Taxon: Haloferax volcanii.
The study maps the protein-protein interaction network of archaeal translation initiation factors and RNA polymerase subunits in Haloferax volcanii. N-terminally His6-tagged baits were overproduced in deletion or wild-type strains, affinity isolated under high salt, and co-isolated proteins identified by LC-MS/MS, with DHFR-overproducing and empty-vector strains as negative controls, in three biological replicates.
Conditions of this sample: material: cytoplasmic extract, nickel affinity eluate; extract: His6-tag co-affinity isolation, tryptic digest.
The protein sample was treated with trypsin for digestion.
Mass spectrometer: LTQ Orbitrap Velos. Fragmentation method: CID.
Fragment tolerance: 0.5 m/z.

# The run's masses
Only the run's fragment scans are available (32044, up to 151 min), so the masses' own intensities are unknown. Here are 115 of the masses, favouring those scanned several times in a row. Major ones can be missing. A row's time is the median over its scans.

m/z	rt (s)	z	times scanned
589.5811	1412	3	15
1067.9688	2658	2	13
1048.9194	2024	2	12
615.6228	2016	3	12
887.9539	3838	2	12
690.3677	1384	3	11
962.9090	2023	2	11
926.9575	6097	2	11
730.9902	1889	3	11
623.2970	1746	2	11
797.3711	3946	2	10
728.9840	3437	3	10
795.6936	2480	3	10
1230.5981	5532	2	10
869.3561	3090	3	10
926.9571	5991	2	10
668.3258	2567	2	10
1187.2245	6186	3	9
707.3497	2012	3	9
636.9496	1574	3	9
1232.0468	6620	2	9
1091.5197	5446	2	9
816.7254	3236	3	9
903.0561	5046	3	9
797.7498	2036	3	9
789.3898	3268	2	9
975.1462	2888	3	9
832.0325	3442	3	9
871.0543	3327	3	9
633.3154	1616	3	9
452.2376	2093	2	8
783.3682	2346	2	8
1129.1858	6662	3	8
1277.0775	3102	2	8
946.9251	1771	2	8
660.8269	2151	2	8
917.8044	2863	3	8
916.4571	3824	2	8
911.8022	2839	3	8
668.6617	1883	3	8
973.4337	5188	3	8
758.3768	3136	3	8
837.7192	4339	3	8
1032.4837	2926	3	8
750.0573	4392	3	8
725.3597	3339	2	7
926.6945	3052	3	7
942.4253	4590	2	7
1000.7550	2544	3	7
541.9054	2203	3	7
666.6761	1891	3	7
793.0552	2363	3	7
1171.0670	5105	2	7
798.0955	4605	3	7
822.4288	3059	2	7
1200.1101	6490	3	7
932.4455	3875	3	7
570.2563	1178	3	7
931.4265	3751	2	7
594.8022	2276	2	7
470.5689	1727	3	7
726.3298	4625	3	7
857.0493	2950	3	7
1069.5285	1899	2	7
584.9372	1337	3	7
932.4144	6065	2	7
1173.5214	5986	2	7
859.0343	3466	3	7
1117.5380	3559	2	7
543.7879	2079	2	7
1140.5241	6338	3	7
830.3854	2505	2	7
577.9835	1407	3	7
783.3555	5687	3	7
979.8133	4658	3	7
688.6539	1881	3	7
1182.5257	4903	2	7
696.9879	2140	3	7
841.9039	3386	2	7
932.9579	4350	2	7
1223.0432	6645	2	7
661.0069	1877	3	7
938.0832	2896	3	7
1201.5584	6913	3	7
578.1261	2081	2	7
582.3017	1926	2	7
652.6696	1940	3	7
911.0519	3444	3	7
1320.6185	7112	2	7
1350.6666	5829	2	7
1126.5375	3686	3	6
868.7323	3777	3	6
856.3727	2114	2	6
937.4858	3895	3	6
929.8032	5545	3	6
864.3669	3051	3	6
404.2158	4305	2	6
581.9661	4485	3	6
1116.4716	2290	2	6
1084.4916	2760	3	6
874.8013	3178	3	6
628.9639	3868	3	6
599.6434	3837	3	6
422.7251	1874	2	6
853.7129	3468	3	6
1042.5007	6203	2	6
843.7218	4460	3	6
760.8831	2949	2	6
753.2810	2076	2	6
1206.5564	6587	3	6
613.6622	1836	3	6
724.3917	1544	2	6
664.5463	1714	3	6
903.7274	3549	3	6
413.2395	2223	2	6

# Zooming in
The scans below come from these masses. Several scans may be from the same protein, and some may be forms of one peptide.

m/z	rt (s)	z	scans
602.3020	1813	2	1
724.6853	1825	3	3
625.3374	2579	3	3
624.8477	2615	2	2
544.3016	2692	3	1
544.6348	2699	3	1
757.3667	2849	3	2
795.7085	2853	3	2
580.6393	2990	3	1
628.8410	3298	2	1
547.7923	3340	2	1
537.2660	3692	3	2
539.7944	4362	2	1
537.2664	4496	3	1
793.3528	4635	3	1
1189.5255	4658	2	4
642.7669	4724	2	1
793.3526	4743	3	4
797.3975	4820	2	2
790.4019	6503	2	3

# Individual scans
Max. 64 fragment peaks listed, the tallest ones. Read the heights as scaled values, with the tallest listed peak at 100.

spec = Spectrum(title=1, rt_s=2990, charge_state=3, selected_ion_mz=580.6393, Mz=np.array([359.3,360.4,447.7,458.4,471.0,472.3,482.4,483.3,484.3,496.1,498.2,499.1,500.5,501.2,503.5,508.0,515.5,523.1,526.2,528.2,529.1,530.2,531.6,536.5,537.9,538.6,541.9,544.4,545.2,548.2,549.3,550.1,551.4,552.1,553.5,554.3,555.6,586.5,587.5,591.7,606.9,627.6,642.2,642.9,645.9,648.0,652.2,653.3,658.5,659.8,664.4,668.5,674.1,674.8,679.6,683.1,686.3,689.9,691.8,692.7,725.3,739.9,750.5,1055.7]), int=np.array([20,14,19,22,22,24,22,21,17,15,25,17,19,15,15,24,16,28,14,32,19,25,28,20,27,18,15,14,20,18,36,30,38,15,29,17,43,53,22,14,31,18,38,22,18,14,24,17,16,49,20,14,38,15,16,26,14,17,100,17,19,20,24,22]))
Peptide candidates:
1. LRQLEDANDVQVPSR 40%
2. something unlisted 60%
Assignments: y_3 at 359.3 | b_8 2+ at 471.0 | b_9 2+ at 528.2 | y_5 at 586.5 | y_5 13C at 587.5 | b_11 2+ at 642.2 | b_12 2+ at 691.8 | b_13 2+ at 739.9

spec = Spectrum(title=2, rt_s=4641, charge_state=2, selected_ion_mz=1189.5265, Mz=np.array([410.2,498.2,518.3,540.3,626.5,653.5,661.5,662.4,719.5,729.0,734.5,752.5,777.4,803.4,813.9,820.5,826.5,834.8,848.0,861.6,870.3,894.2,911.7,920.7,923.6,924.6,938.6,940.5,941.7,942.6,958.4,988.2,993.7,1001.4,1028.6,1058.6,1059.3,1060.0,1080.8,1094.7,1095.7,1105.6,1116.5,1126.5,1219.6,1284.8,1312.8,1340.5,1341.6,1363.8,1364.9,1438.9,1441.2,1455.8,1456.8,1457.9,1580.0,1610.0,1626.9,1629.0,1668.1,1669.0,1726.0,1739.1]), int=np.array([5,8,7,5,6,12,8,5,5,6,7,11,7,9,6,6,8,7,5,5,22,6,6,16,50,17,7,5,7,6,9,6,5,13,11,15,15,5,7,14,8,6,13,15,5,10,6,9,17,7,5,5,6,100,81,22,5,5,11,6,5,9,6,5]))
Peptide candidates:
1. TVEGEHVGERVFDPDAVYDDE 99%
Assignments: b_6 at 653.5 | b_7-H2O at 734.5 | b_7 at 752.5 | y_14 2+ at 813.9 | y_7 at 826.5 | b_16 2+ at 870.3 | b_9-H2O at 920.7 | y_8 at 923.6 | y_8 13C at 924.6 | b_9 at 938.6 | b_18 2+ at 1001.4 | b_19 2+ at 1058.6 | b_10 at 1094.7 | b_10 13C at 1095.7 | y_11 at 1284.8 | a_12 at 1312.8 | b_13-NH3 at 1438.9 | b_13 at 1455.8 | b_13 13C at 1456.8 | y_14 at 1626.9 | y_15 at 1726.0 | b_16 at 1739.1

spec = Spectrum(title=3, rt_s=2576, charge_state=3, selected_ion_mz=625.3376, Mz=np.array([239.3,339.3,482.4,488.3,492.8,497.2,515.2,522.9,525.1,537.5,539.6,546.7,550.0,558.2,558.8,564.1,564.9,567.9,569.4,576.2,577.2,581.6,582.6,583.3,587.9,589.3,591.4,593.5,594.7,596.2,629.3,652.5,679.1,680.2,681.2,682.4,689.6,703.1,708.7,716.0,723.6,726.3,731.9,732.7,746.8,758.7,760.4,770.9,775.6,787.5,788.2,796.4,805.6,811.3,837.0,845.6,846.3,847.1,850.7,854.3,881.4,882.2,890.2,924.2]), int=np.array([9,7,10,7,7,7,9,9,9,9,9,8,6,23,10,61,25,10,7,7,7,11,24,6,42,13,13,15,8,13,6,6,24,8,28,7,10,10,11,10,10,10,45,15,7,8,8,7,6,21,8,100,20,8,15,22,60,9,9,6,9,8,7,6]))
Peptide candidates:
1. LAVETGTLGIREHGAGHR 90%
Assignments: y_5 at 497.2 | y_16 3+ at 564.1 | y_17 3+ at 587.9 | y_12 2+ at 652.5 | b_13 2+ at 689.6 | y_14 2+ at 731.9 | y_15 2+ at 796.4 | y_16 2+ at 845.6 | b_17 2+ at 850.7 | y_17 2+ at 881.4

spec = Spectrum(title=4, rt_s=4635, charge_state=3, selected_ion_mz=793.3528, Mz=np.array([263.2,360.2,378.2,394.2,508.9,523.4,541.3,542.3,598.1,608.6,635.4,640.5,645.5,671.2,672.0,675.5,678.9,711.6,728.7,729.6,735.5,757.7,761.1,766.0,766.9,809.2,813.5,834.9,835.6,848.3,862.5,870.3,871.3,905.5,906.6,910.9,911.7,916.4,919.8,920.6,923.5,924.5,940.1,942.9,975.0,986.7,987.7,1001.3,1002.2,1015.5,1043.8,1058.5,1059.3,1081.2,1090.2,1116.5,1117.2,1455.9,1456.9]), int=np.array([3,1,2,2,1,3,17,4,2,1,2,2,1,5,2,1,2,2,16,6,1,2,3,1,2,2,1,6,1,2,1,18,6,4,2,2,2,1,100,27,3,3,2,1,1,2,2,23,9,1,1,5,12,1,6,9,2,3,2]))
Same neutral mass as scan 2, at another charge and at about the same time. Recurring here: scan 2's b_13, b_16 2+, b_18 2+, b_19 2+ and y_8.
Peptide candidates:
1. TVEGEHVGERVFDPDAVYDDE 99%
Assignments: y_2 at 263.2 | y_3 at 378.2 | y_4-H2O at 523.4 | y_4 at 541.3 | y_4 13C at 542.3 | y_5 at 640.5 | b_12 2+ at 671.2 | b_13 2+ at 728.7 | b_15 2+ at 834.9 | b_16 2+ at 870.3 | y_8-H2O at 905.5 | y_8-H2O 13C at 906.6 | b_17 2+ at 919.8 | y_8 at 923.5 | b_18 2+ at 1001.3 | b_19 2+ at 1058.5 | b_20 2+ at 1116.5 | b_13 at 1455.9 | b_13 13C at 1456.9

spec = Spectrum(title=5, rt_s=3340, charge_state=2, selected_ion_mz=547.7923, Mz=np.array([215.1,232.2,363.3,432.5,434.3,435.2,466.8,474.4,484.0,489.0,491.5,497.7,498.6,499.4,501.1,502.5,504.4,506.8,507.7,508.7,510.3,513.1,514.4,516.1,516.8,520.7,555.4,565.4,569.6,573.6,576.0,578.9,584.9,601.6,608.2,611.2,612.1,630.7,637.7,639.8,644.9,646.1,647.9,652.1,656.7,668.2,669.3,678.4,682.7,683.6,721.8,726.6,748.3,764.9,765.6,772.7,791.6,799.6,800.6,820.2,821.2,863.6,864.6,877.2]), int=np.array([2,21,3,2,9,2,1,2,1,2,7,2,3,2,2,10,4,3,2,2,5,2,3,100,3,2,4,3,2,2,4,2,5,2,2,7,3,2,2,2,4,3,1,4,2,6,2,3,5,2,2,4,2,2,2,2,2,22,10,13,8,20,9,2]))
Peptide candidates:
1. M[Oxidation]RLLAFDGR 90%
Assignments: y_2-NH3 at 215.1 | y_2 at 232.2 | y_5 at 565.4 | y_6 at 678.4 | b_7 at 863.6 | b_7 13C at 864.6

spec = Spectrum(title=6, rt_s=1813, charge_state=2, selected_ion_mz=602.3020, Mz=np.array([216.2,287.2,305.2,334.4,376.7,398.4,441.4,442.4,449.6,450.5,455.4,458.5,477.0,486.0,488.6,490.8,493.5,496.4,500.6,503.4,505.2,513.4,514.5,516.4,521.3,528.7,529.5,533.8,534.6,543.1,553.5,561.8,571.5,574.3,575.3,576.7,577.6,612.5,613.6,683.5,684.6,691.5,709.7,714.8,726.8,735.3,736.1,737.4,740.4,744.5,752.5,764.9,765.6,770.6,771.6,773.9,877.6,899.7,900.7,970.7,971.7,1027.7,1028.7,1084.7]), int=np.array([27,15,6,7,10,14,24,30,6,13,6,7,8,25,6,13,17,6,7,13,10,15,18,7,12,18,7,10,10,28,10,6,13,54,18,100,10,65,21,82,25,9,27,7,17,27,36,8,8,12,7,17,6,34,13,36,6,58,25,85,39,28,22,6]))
Peptide candidates:
1. RAVDAVASEAGGT 99%
Assignments: y_4 at 305.2 | b_4 at 442.4 | b_9 2+ at 450.5 | b_10 2+ at 486.0 | b_5-NH3 at 496.4 | y_6-H2O at 503.4 | b_5 at 513.4 | b_11 2+ at 514.5 | y_6 at 521.3 | b_12 2+ at 543.1 | b_6 at 612.5 | b_6 13C at 613.6 | b_7 at 683.5 | b_7 13C at 684.6 | y_8 at 691.5 | y_9-H2O at 744.5 | b_8-H2O at 752.5 | b_8 at 770.6 | b_8 13C at 771.6 | y_10 at 877.6 | b_9 at 899.7 | b_9 13C at 900.7 | b_10 at 970.7 | b_10 13C at 971.7 | b_11 at 1027.7 | b_11 13C at 1028.7 | b_12 at 1084.7

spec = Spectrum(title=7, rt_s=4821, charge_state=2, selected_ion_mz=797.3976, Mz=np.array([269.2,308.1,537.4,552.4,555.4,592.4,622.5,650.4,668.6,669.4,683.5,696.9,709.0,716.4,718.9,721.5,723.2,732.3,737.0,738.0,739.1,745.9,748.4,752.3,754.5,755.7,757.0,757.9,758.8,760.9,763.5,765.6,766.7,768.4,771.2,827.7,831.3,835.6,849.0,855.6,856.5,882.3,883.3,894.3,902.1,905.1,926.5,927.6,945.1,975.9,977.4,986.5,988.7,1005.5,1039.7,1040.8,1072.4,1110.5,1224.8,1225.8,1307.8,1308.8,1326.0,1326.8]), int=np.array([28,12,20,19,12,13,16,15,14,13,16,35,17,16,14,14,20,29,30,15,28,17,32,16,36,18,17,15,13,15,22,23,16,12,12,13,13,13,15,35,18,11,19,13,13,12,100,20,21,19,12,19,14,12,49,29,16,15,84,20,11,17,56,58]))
Peptide candidates:
1. MHTNALATAMTLYR 99%
Assignments: b_2 at 269.2 | b_5-H2O at 537.4 | y_4 at 552.4 | b_5 at 555.4 | b_6-H2O at 650.4 | y_5 at 683.5 | b_7-H2O at 721.5 | y_6 at 754.5 | y_6 13C at 755.7 | y_7 at 855.6 | y_7 13C at 856.5 | y_8 at 926.5 | y_8 13C at 927.6 | y_9 at 1039.7 | y_9 13C at 1040.8 | y_11 at 1224.8 | y_11 13C at 1225.8 | y_12-H2O at 1307.8 | y_12-NH3 at 1308.8 | y_12 at 1326.0 | y_12 13C at 1326.8

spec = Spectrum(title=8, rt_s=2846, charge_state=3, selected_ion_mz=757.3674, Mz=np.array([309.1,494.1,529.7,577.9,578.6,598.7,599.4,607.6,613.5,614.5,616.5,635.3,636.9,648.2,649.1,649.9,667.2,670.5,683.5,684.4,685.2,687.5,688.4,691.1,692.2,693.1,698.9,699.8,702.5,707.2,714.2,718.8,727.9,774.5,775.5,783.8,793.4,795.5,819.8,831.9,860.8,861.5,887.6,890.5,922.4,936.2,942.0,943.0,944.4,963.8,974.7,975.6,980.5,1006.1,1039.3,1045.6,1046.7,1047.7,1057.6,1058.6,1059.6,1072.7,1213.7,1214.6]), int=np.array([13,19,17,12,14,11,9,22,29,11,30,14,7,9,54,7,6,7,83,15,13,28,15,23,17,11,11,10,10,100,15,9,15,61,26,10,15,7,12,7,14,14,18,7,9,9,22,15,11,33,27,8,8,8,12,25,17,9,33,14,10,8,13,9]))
Peptide candidates:
1. HGVPVHEDDAPAASLSADRPASA 99%
Assignments: b_9 2+ at 494.1 | b_11 2+ at 577.9 | y_6-NH3 or a_6 at 599.4 | y_13 2+ at 607.6 | b_12 2+ at 613.5 | y_6 at 616.5 | b_13 2+ at 649.1 | y_7-NH3 at 670.5 | b_14-H2O 2+ at 683.5 | y_7 at 687.5 | y_7 13C at 688.4 | y_8 at 774.5 | y_8 13C at 775.5 | y_9 at 887.6 | b_19 2+ at 963.8 | y_10 at 974.7 | y_10 13C at 975.6 | y_11 at 1045.6 | y_11 13C at 1046.7 | b_10 at 1057.6 | b_10 13C at 1058.6 | y_13 at 1213.7 | y_13 13C at 1214.6

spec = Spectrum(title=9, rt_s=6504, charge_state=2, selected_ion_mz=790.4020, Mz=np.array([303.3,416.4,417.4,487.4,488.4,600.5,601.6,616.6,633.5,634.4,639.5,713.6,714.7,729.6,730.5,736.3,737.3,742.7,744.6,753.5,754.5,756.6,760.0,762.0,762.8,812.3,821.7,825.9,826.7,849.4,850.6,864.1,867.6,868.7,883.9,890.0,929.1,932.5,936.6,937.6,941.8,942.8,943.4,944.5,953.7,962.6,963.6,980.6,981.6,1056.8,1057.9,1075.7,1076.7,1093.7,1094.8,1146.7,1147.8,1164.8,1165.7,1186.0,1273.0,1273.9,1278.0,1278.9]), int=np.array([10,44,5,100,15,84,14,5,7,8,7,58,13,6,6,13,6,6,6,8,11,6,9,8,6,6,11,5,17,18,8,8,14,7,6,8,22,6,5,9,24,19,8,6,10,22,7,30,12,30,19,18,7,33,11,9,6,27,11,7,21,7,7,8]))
Peptide candidates:
1. SGYSEDDLLLALQR 99%
Assignments: y_2 at 303.3 | y_3 at 416.4 | y_3 13C at 417.4 | y_4 at 487.4 | y_4 13C at 488.4 | y_5 at 600.5 | y_5 13C at 601.6 | b_6 at 639.5 | y_6 at 713.6 | y_6 13C at 714.7 | b_7 at 754.5 | y_7 at 826.7 | b_8-H2O at 849.4 | b_8-H2O 13C at 850.6 | b_8 at 867.6 | b_8 13C at 868.7 | y_8 at 941.8 | b_9-H2O at 962.6 | b_9-H2O 13C at 963.6 | b_9 at 980.6 | b_9 13C at 981.6 | y_9 at 1056.8 | y_9 13C at 1057.9 | b_10-H2O at 1075.7 | b_10 at 1093.7 | b_10 13C at 1094.8 | b_11-H2O at 1146.7 | b_11-H2O 13C at 1147.8 | b_11 at 1164.8 | b_11 13C at 1165.7 | y_11 at 1273.0 | y_11 13C at 1273.9

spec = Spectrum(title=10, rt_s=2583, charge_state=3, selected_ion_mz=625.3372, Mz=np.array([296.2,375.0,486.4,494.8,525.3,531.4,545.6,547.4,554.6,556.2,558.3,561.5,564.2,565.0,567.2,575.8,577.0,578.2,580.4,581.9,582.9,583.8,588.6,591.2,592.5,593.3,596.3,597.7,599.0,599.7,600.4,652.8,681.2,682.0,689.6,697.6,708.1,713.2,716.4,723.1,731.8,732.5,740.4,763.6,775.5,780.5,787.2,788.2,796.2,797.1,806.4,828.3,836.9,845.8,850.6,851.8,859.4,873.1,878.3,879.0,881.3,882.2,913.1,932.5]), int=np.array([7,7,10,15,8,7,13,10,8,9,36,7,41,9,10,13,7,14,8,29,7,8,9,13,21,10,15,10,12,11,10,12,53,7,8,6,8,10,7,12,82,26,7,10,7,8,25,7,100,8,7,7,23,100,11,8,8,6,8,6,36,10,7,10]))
Same precursor as scan 3 and at about the same time. Recurring here: scan 3's b_13 2+, b_17 2+, y_12 2+, y_14 2+, y_15 2+, y_16 2+, y_16 3+ and y_17 2+.
Peptide candidates:
1. LAVETGTLGIREHGAGHR 99%
Assignments: y_10 2+ at 545.6 | y_16 3+ at 564.2 | y_12 2+ at 652.8 | y_13 2+ at 681.2 | b_13 2+ at 689.6 | y_14 2+ at 731.8 | y_15 2+ at 796.2 | y_16 2+ at 845.8 | b_17 2+ at 850.6 | y_17 2+ at 881.3

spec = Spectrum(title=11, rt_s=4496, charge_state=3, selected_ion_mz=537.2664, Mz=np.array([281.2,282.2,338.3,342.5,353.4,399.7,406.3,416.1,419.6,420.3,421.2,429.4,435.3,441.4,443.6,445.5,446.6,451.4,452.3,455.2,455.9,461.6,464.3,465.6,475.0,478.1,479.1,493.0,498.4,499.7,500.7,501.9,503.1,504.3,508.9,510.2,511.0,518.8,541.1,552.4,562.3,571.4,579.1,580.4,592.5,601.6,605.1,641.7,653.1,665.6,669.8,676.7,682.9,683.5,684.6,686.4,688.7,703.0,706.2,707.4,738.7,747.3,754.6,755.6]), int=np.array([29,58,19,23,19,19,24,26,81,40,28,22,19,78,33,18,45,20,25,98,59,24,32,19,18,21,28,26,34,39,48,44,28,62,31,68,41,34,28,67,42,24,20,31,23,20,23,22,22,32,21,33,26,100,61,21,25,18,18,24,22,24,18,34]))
Against scan 7, the neutral mass is about 16.00 Da heavier. Shared peaks include scan 7's y_4, y_5 and y_6. Moved by the same mass: that scan's b_5 to 571.4.
Peptide candidates:
1. M[Oxidation]HTNALATAMTLYR 99%
Assignments: y_2 at 338.3 | y_3 at 451.4 | y_4 at 552.4 | b_5 at 571.4 | b_11 2+ at 580.4 | y_5 at 683.5 | y_6 at 754.6 | b_7 at 755.6

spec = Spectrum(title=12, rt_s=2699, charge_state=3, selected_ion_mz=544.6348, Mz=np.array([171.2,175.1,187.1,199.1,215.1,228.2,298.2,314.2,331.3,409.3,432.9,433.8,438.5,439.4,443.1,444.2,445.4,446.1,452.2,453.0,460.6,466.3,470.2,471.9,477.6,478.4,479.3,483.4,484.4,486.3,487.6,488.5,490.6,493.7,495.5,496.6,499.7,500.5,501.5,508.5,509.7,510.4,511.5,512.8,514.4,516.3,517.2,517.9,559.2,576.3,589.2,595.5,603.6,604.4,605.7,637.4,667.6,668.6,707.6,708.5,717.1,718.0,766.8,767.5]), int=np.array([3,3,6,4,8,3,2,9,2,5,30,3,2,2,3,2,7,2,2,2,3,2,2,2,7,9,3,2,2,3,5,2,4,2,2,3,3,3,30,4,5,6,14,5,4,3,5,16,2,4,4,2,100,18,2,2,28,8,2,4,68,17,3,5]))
Peptide candidates:
1. VVVKPEDAERVAYR as its M+1 isotope 99%
Assignments: a_2 at 171.2 | y_1 at 175.1 | b_2 at 199.1 | b_3 at 298.2 | y_7 2+ at 432.9 | y_12 3+ at 478.4 | y_13 3+ at 511.5 | y_10 2+ at 603.6 | y_11 2+ at 667.6 | y_12 2+ at 717.1 | b_7 at 767.5

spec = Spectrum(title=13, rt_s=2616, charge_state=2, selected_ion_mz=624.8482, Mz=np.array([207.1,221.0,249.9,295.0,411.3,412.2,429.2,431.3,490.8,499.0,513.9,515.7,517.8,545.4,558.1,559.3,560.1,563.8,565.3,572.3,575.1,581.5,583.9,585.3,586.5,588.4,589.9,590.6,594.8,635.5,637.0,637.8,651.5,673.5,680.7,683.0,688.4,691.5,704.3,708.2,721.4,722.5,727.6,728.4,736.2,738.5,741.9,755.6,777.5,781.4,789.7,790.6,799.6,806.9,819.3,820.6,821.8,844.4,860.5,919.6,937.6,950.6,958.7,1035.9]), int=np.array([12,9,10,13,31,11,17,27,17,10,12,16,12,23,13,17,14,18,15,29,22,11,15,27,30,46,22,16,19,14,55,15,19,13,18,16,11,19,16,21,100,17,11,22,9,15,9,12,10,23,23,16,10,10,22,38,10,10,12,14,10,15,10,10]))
Peptide candidates:
1. DVTIVPTTM[Oxidation]KK 90%
Assignments: b_4 at 429.2 | y_9 2+ at 517.8 | y_6 at 721.4 | y_6 13C at 722.5 | y_7 at 820.6 | y_7 13C at 821.8

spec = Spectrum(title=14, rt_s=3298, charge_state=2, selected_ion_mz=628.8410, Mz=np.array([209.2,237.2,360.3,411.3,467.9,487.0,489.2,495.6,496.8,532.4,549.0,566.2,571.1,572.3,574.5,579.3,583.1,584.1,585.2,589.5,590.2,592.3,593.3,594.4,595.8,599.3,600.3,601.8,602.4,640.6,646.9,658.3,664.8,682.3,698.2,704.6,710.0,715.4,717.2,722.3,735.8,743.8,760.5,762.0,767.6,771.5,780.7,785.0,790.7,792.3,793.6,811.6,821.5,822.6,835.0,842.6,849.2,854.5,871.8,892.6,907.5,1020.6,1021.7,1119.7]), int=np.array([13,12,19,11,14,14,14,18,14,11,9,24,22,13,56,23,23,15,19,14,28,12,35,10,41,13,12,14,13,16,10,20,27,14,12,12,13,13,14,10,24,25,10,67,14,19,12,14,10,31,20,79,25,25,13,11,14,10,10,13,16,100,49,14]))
Peptide candidates:
1. HVIDNNILYR 80%
2. something unlisted 20%
Assignments: a_2 at 209.2 | b_2 at 237.2 | b_5 at 579.3 | y_6 at 792.3 | y_7 at 907.5 | y_8 at 1020.6 | y_8 13C at 1021.7 | y_9 at 1119.7

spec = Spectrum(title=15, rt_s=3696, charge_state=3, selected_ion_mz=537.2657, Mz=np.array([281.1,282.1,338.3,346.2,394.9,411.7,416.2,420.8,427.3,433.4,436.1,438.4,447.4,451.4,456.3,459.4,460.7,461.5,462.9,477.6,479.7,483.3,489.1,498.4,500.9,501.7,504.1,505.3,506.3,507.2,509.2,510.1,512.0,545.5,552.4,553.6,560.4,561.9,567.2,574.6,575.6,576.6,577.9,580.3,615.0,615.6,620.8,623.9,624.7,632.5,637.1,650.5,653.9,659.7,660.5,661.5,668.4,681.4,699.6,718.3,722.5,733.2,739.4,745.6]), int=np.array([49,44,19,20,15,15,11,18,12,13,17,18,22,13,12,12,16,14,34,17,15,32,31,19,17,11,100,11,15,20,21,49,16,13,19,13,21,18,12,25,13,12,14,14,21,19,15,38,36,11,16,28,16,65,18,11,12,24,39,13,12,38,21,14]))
Same precursor as scan 11, but 13 min earlier. A modification may sit on another residue here, which would move the fragments between the two sites. Shared peaks include scan 11's b_11 2+, y_2, y_3 and y_4.
Peptide candidates:
1. MHTNALATAM[Oxidation]TLYR 99%
Assignments: y_2 at 338.3 | b_8 2+ at 420.8 | y_3 at 451.4 | b_9 2+ or a_4 at 456.3 | y_4 at 552.4 | b_11 2+ at 580.3 | b_12 2+ at 637.1 | b_6 at 668.4 | y_5 at 699.6 | b_7 at 739.4

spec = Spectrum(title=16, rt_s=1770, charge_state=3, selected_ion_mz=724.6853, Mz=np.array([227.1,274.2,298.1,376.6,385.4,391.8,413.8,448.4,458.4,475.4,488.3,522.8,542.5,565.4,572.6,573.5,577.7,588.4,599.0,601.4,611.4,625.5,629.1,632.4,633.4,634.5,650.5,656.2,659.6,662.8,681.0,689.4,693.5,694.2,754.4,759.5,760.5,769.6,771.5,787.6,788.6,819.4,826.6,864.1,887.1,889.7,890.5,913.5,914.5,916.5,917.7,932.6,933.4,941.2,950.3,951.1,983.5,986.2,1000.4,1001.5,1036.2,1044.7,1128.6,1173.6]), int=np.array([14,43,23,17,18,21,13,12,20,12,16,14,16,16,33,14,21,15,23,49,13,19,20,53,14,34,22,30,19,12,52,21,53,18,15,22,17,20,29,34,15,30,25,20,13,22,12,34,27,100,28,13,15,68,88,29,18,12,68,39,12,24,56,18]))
Peptide candidates:
1. SRDELWEKGASSGHTQEVR 99%
Assignments: y_2 at 274.2 | y_7 2+ or y_12-H2O 3+ at 413.8 | b_4 at 488.3 | b_8 2+ at 522.8 | b_5 at 601.4 | y_12 2+ at 629.1 | y_5 at 632.4 | y_5 13C at 633.4 | y_13 2+ at 693.5 | y_6 at 769.6 | y_7 at 826.6 | y_8 at 913.5 | b_7 at 916.5 | b_7 13C at 917.7 | b_17-H2O 2+ at 941.2 | b_17 2+ at 950.3 | y_9-NH3 at 983.5 | y_9 at 1000.4 | y_9 13C at 1001.5 | b_8 at 1044.7 | y_11 at 1128.6

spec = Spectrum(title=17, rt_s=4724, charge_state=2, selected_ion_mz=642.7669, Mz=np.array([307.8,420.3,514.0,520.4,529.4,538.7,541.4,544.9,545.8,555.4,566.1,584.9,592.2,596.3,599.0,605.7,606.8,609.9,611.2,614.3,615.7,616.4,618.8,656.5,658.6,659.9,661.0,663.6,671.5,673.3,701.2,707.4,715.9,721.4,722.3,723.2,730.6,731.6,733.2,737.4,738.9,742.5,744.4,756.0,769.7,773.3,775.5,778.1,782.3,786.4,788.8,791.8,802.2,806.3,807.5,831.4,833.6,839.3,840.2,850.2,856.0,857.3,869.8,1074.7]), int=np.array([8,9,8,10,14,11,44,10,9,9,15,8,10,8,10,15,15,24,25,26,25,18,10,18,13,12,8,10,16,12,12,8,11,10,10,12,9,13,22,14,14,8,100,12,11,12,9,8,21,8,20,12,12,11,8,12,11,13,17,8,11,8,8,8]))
Peptide candidates: unknown

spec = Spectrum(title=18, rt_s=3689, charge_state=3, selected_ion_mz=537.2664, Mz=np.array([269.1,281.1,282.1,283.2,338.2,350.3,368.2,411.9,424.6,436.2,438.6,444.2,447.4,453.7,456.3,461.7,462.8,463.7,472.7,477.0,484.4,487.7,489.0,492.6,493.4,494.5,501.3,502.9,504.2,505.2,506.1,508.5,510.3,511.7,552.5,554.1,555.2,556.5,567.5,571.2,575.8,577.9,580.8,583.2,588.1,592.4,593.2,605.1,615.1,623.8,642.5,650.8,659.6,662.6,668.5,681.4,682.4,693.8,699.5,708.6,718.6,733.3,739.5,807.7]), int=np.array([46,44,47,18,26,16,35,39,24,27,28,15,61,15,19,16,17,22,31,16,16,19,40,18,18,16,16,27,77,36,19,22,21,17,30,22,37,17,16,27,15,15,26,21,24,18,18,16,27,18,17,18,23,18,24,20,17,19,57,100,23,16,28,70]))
Same precursor as scan 15 and at about the same time. The peaks in common include scan 15's b_6, b_7, y_2, y_4 and y_5.
Peptide candidates:
1. MHTNALATAM[Oxidation]TLYR 99%
Assignments: b_2 at 269.1 | y_2 at 338.2 | b_9 2+ or a_4 at 456.3 | b_4 at 484.4 | y_4 at 552.5 | b_5 at 555.2 | b_6 at 668.5 | y_5 at 699.5 | b_13 2+ at 718.6 | b_7 at 739.5

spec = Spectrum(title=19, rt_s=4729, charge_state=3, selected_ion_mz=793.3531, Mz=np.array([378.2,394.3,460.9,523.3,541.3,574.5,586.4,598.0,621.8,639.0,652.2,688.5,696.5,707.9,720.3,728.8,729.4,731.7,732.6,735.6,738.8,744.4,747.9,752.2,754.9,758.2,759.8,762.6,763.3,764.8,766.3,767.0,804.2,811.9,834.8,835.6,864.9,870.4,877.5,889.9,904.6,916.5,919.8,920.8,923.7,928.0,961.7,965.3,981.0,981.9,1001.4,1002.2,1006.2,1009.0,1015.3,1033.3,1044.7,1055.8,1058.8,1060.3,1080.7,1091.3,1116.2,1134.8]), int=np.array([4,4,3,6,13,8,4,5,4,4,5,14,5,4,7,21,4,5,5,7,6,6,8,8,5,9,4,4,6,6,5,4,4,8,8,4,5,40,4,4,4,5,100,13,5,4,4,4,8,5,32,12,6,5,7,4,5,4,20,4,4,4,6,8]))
The same precursor as scan 4, but 2 min later. Recurring here: that scan's b_13 2+, b_15 2+, b_16 2+, b_17 2+, b_18 2+, b_19 2+, y_3 and y_4.
Peptide candidates:
1. TVEGEHVGERVFDPDAVYDDE 90%
Assignments: y_3 at 378.2 | y_4 at 541.3 | b_13 2+ at 728.8 | b_7 at 752.2 | b_15 2+ at 834.8 | b_16 2+ at 870.4 | b_17 2+ at 919.8 | b_18 2+ at 1001.4 | b_19 2+ at 1058.8

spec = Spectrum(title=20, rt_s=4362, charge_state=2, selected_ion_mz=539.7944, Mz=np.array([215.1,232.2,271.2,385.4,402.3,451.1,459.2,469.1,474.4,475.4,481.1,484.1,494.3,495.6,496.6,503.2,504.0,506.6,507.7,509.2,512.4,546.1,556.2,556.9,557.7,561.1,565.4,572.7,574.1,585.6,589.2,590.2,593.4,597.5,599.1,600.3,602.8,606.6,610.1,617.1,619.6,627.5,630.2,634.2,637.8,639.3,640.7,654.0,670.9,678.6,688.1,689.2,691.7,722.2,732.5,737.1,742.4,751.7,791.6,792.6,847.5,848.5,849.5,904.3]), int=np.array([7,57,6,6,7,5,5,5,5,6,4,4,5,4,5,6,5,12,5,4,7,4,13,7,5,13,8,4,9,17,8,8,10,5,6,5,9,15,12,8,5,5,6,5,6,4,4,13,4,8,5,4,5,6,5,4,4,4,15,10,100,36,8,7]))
Relative to scan 5, the neutral mass is about 16.00 Da lighter. Shared peaks include that scan's y_2, y_5 and y_6. Moved by the same mass: scan 5's b_7 to 847.5.
Peptide candidates:
1. MRLLAFDGR 99%
Assignments: y_2 at 232.2 | b_2-NH3 at 271.2 | y_4 at 494.3 | y_5 at 565.4 | b_5 at 585.6 | y_6 at 678.6 | b_6 at 732.5 | y_7 at 791.6 | y_7 13C at 792.6 | b_7 at 847.5 | b_7 13C at 848.5

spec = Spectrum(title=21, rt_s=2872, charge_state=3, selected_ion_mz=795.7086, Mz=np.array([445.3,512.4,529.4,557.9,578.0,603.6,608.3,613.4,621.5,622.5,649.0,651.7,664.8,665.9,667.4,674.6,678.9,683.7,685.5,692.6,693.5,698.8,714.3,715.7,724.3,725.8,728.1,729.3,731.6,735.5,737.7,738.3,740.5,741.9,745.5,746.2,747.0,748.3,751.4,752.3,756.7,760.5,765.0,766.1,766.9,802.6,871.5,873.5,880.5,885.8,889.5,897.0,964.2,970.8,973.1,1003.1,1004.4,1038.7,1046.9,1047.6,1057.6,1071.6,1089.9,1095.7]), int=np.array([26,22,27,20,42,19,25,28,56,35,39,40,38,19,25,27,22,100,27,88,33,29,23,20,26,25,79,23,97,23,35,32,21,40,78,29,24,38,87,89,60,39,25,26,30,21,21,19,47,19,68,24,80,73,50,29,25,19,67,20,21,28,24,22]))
Compared with scan 8, the neutral mass is about 115.02 Da heavier. Shared peaks include that scan's b_10, b_11 2+, b_12 2+ and b_13 2+. Shifted by that mass: that scan's y_6 to 731.6 (y_7 here), y_7 to 802.6 (y_8 here), y_8 to 889.5 (y_9 here).
Peptide candidates:
1. HGVPVHEDDAPAASLSADRPASAD 99%
Assignments: b_10 2+ at 529.4 | b_11 2+ at 578.0 | b_12 2+ at 613.4 | b_13 2+ at 649.0 | b_14 2+ at 692.6 | b_22 3+ at 728.1 | y_7 at 731.6 | b_7 at 756.7 | y_8 at 802.6 | b_18 2+ at 885.8 | y_9 at 889.5 | y_21 2+ at 1046.9 | b_21 2+ at 1047.6 | b_10 at 1057.6

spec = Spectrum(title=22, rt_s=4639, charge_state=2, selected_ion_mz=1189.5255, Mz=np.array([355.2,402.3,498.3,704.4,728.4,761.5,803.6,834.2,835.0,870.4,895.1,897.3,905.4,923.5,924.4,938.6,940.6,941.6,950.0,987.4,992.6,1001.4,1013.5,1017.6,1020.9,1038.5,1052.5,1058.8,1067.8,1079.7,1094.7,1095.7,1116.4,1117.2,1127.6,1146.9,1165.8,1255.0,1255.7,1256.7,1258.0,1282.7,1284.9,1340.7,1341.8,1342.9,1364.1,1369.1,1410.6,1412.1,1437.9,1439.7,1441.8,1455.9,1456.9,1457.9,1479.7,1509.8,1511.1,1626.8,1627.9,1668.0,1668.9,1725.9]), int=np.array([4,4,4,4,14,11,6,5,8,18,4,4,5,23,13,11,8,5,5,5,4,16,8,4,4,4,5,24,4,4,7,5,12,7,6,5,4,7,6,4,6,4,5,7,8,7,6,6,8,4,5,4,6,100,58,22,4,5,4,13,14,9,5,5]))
The same neutral mass as scan 4, in a different charge state and at about the same time. Recurring here: that scan's b_13, b_13 2+, b_18 2+, b_19 2+, b_20 2+ and y_8.
Peptide candidates:
1. TVEGEHVGERVFDPDAVYDDE 99%
Assignments: b_5-H2O at 498.3 | b_13 2+ at 728.4 | y_8-H2O at 905.4 | y_8 at 923.5 | y_8 13C at 924.4 | b_9 at 938.6 | b_18 2+ at 1001.4 | y_9 at 1038.5 | b_19 2+ at 1058.8 | b_10 at 1094.7 | b_10 13C at 1095.7 | b_20 2+ at 1116.4 | a_11 at 1165.8 | b_12 at 1340.7 | b_13-H2O at 1437.9 | b_13 at 1455.9 | b_13 13C at 1456.9 | y_14 at 1626.8 | y_14 13C at 1627.9 | b_15 at 1668.0 | b_15 13C at 1668.9 | y_15 at 1725.9

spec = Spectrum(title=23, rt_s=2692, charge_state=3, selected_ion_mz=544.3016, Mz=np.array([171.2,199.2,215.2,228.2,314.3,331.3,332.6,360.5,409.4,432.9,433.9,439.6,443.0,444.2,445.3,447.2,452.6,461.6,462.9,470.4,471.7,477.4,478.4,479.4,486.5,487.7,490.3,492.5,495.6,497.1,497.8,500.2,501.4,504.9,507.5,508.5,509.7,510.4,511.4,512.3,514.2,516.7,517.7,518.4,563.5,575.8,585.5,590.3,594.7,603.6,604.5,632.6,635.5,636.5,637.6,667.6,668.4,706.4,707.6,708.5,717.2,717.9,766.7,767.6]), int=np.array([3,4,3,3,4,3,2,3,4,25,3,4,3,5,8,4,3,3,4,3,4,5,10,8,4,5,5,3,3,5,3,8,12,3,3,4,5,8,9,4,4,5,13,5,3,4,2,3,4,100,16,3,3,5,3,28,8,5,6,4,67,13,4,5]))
Peptide candidates:
1. VVVKPEDAERVAYR 99%
Assignments: a_2 at 171.2 | b_2 at 199.2 | y_7 2+ at 432.9 | y_12 3+ at 478.4 | y_13 3+ at 511.4 | y_10 2+ at 603.6 | y_11 2+ at 667.6 | y_12 2+ at 717.2

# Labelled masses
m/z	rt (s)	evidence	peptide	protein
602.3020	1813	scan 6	RAVDAVASEAGGT	larC
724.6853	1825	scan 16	SRDELWEKGASSGHTQEVR	hisI
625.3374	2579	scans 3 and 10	LAVETGTLGIREHGAGHR	larC
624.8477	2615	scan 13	DVTIVPTTM[Oxidation]KK	larC
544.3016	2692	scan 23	VVVKPEDAERVAYR	larC
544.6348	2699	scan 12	VVVKPEDAERVAYR as its M+1 isotope	larC
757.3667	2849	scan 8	HGVPVHEDDAPAASLSADRPASA	UPF0175 family protein (A0A558GBV0)
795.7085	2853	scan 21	HGVPVHEDDAPAASLSADRPASAD	UPF0175 family protein (A0A558GBV0)
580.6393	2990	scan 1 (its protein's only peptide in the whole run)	LRQLEDANDVQVPSR (only a guess)	Chromosome segregation protein SMC (A0A8T5C2J4), if the peptide is right (rests on one peptide)
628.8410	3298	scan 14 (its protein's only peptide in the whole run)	HVIDNNILYR (uncertain)	IclR family transcriptional regulator (A0A8T5CSI7), if the peptide is right (rests on one peptide)
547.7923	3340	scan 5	M[Oxidation]RLLAFDGR	larC
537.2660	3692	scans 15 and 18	MHTNALATAM[Oxidation]TLYR	UPF0175 family protein (A0A558GBV0)
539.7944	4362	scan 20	MRLLAFDGR	larC
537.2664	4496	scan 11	M[Oxidation]HTNALATAMTLYR	UPF0175 family protein (A0A558GBV0)
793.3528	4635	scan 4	TVEGEHVGERVFDPDAVYDDE	hisI
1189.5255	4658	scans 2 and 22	TVEGEHVGERVFDPDAVYDDE	hisI
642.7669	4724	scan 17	no label	-
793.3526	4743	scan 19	TVEGEHVGERVFDPDAVYDDE	hisI
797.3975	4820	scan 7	MHTNALATAMTLYR	UPF0175 family protein (A0A558GBV0)
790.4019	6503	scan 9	SGYSEDDLLLALQR	UPF0175 family protein (A0A558GBV0)

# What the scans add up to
- Scans 2, 4, 16, 19 and 22: 2 peptides of Phosphoribosyl-AMP cyclohydrolase (hisI, A0A8T5BZA1). These scans cover residues 51-69 and 102-122 of its 122 residues.
- Scans 3, 5, 6, 10, 12, 13, 20 and 23: 5 peptides of Putative nickel insertion protein (larC, A0A8T5C467). These scans cover residues 1-9, 371-381, 390-421 and 481-493 of its 493 residues.
- Scans 7, 8, 9, 11, 15, 18 and 21: 4 peptides of UPF0175 family protein (FQA18_07625, A0A558GBV0). These scans cover residues 1-14 and 27-64 of its 64 residues.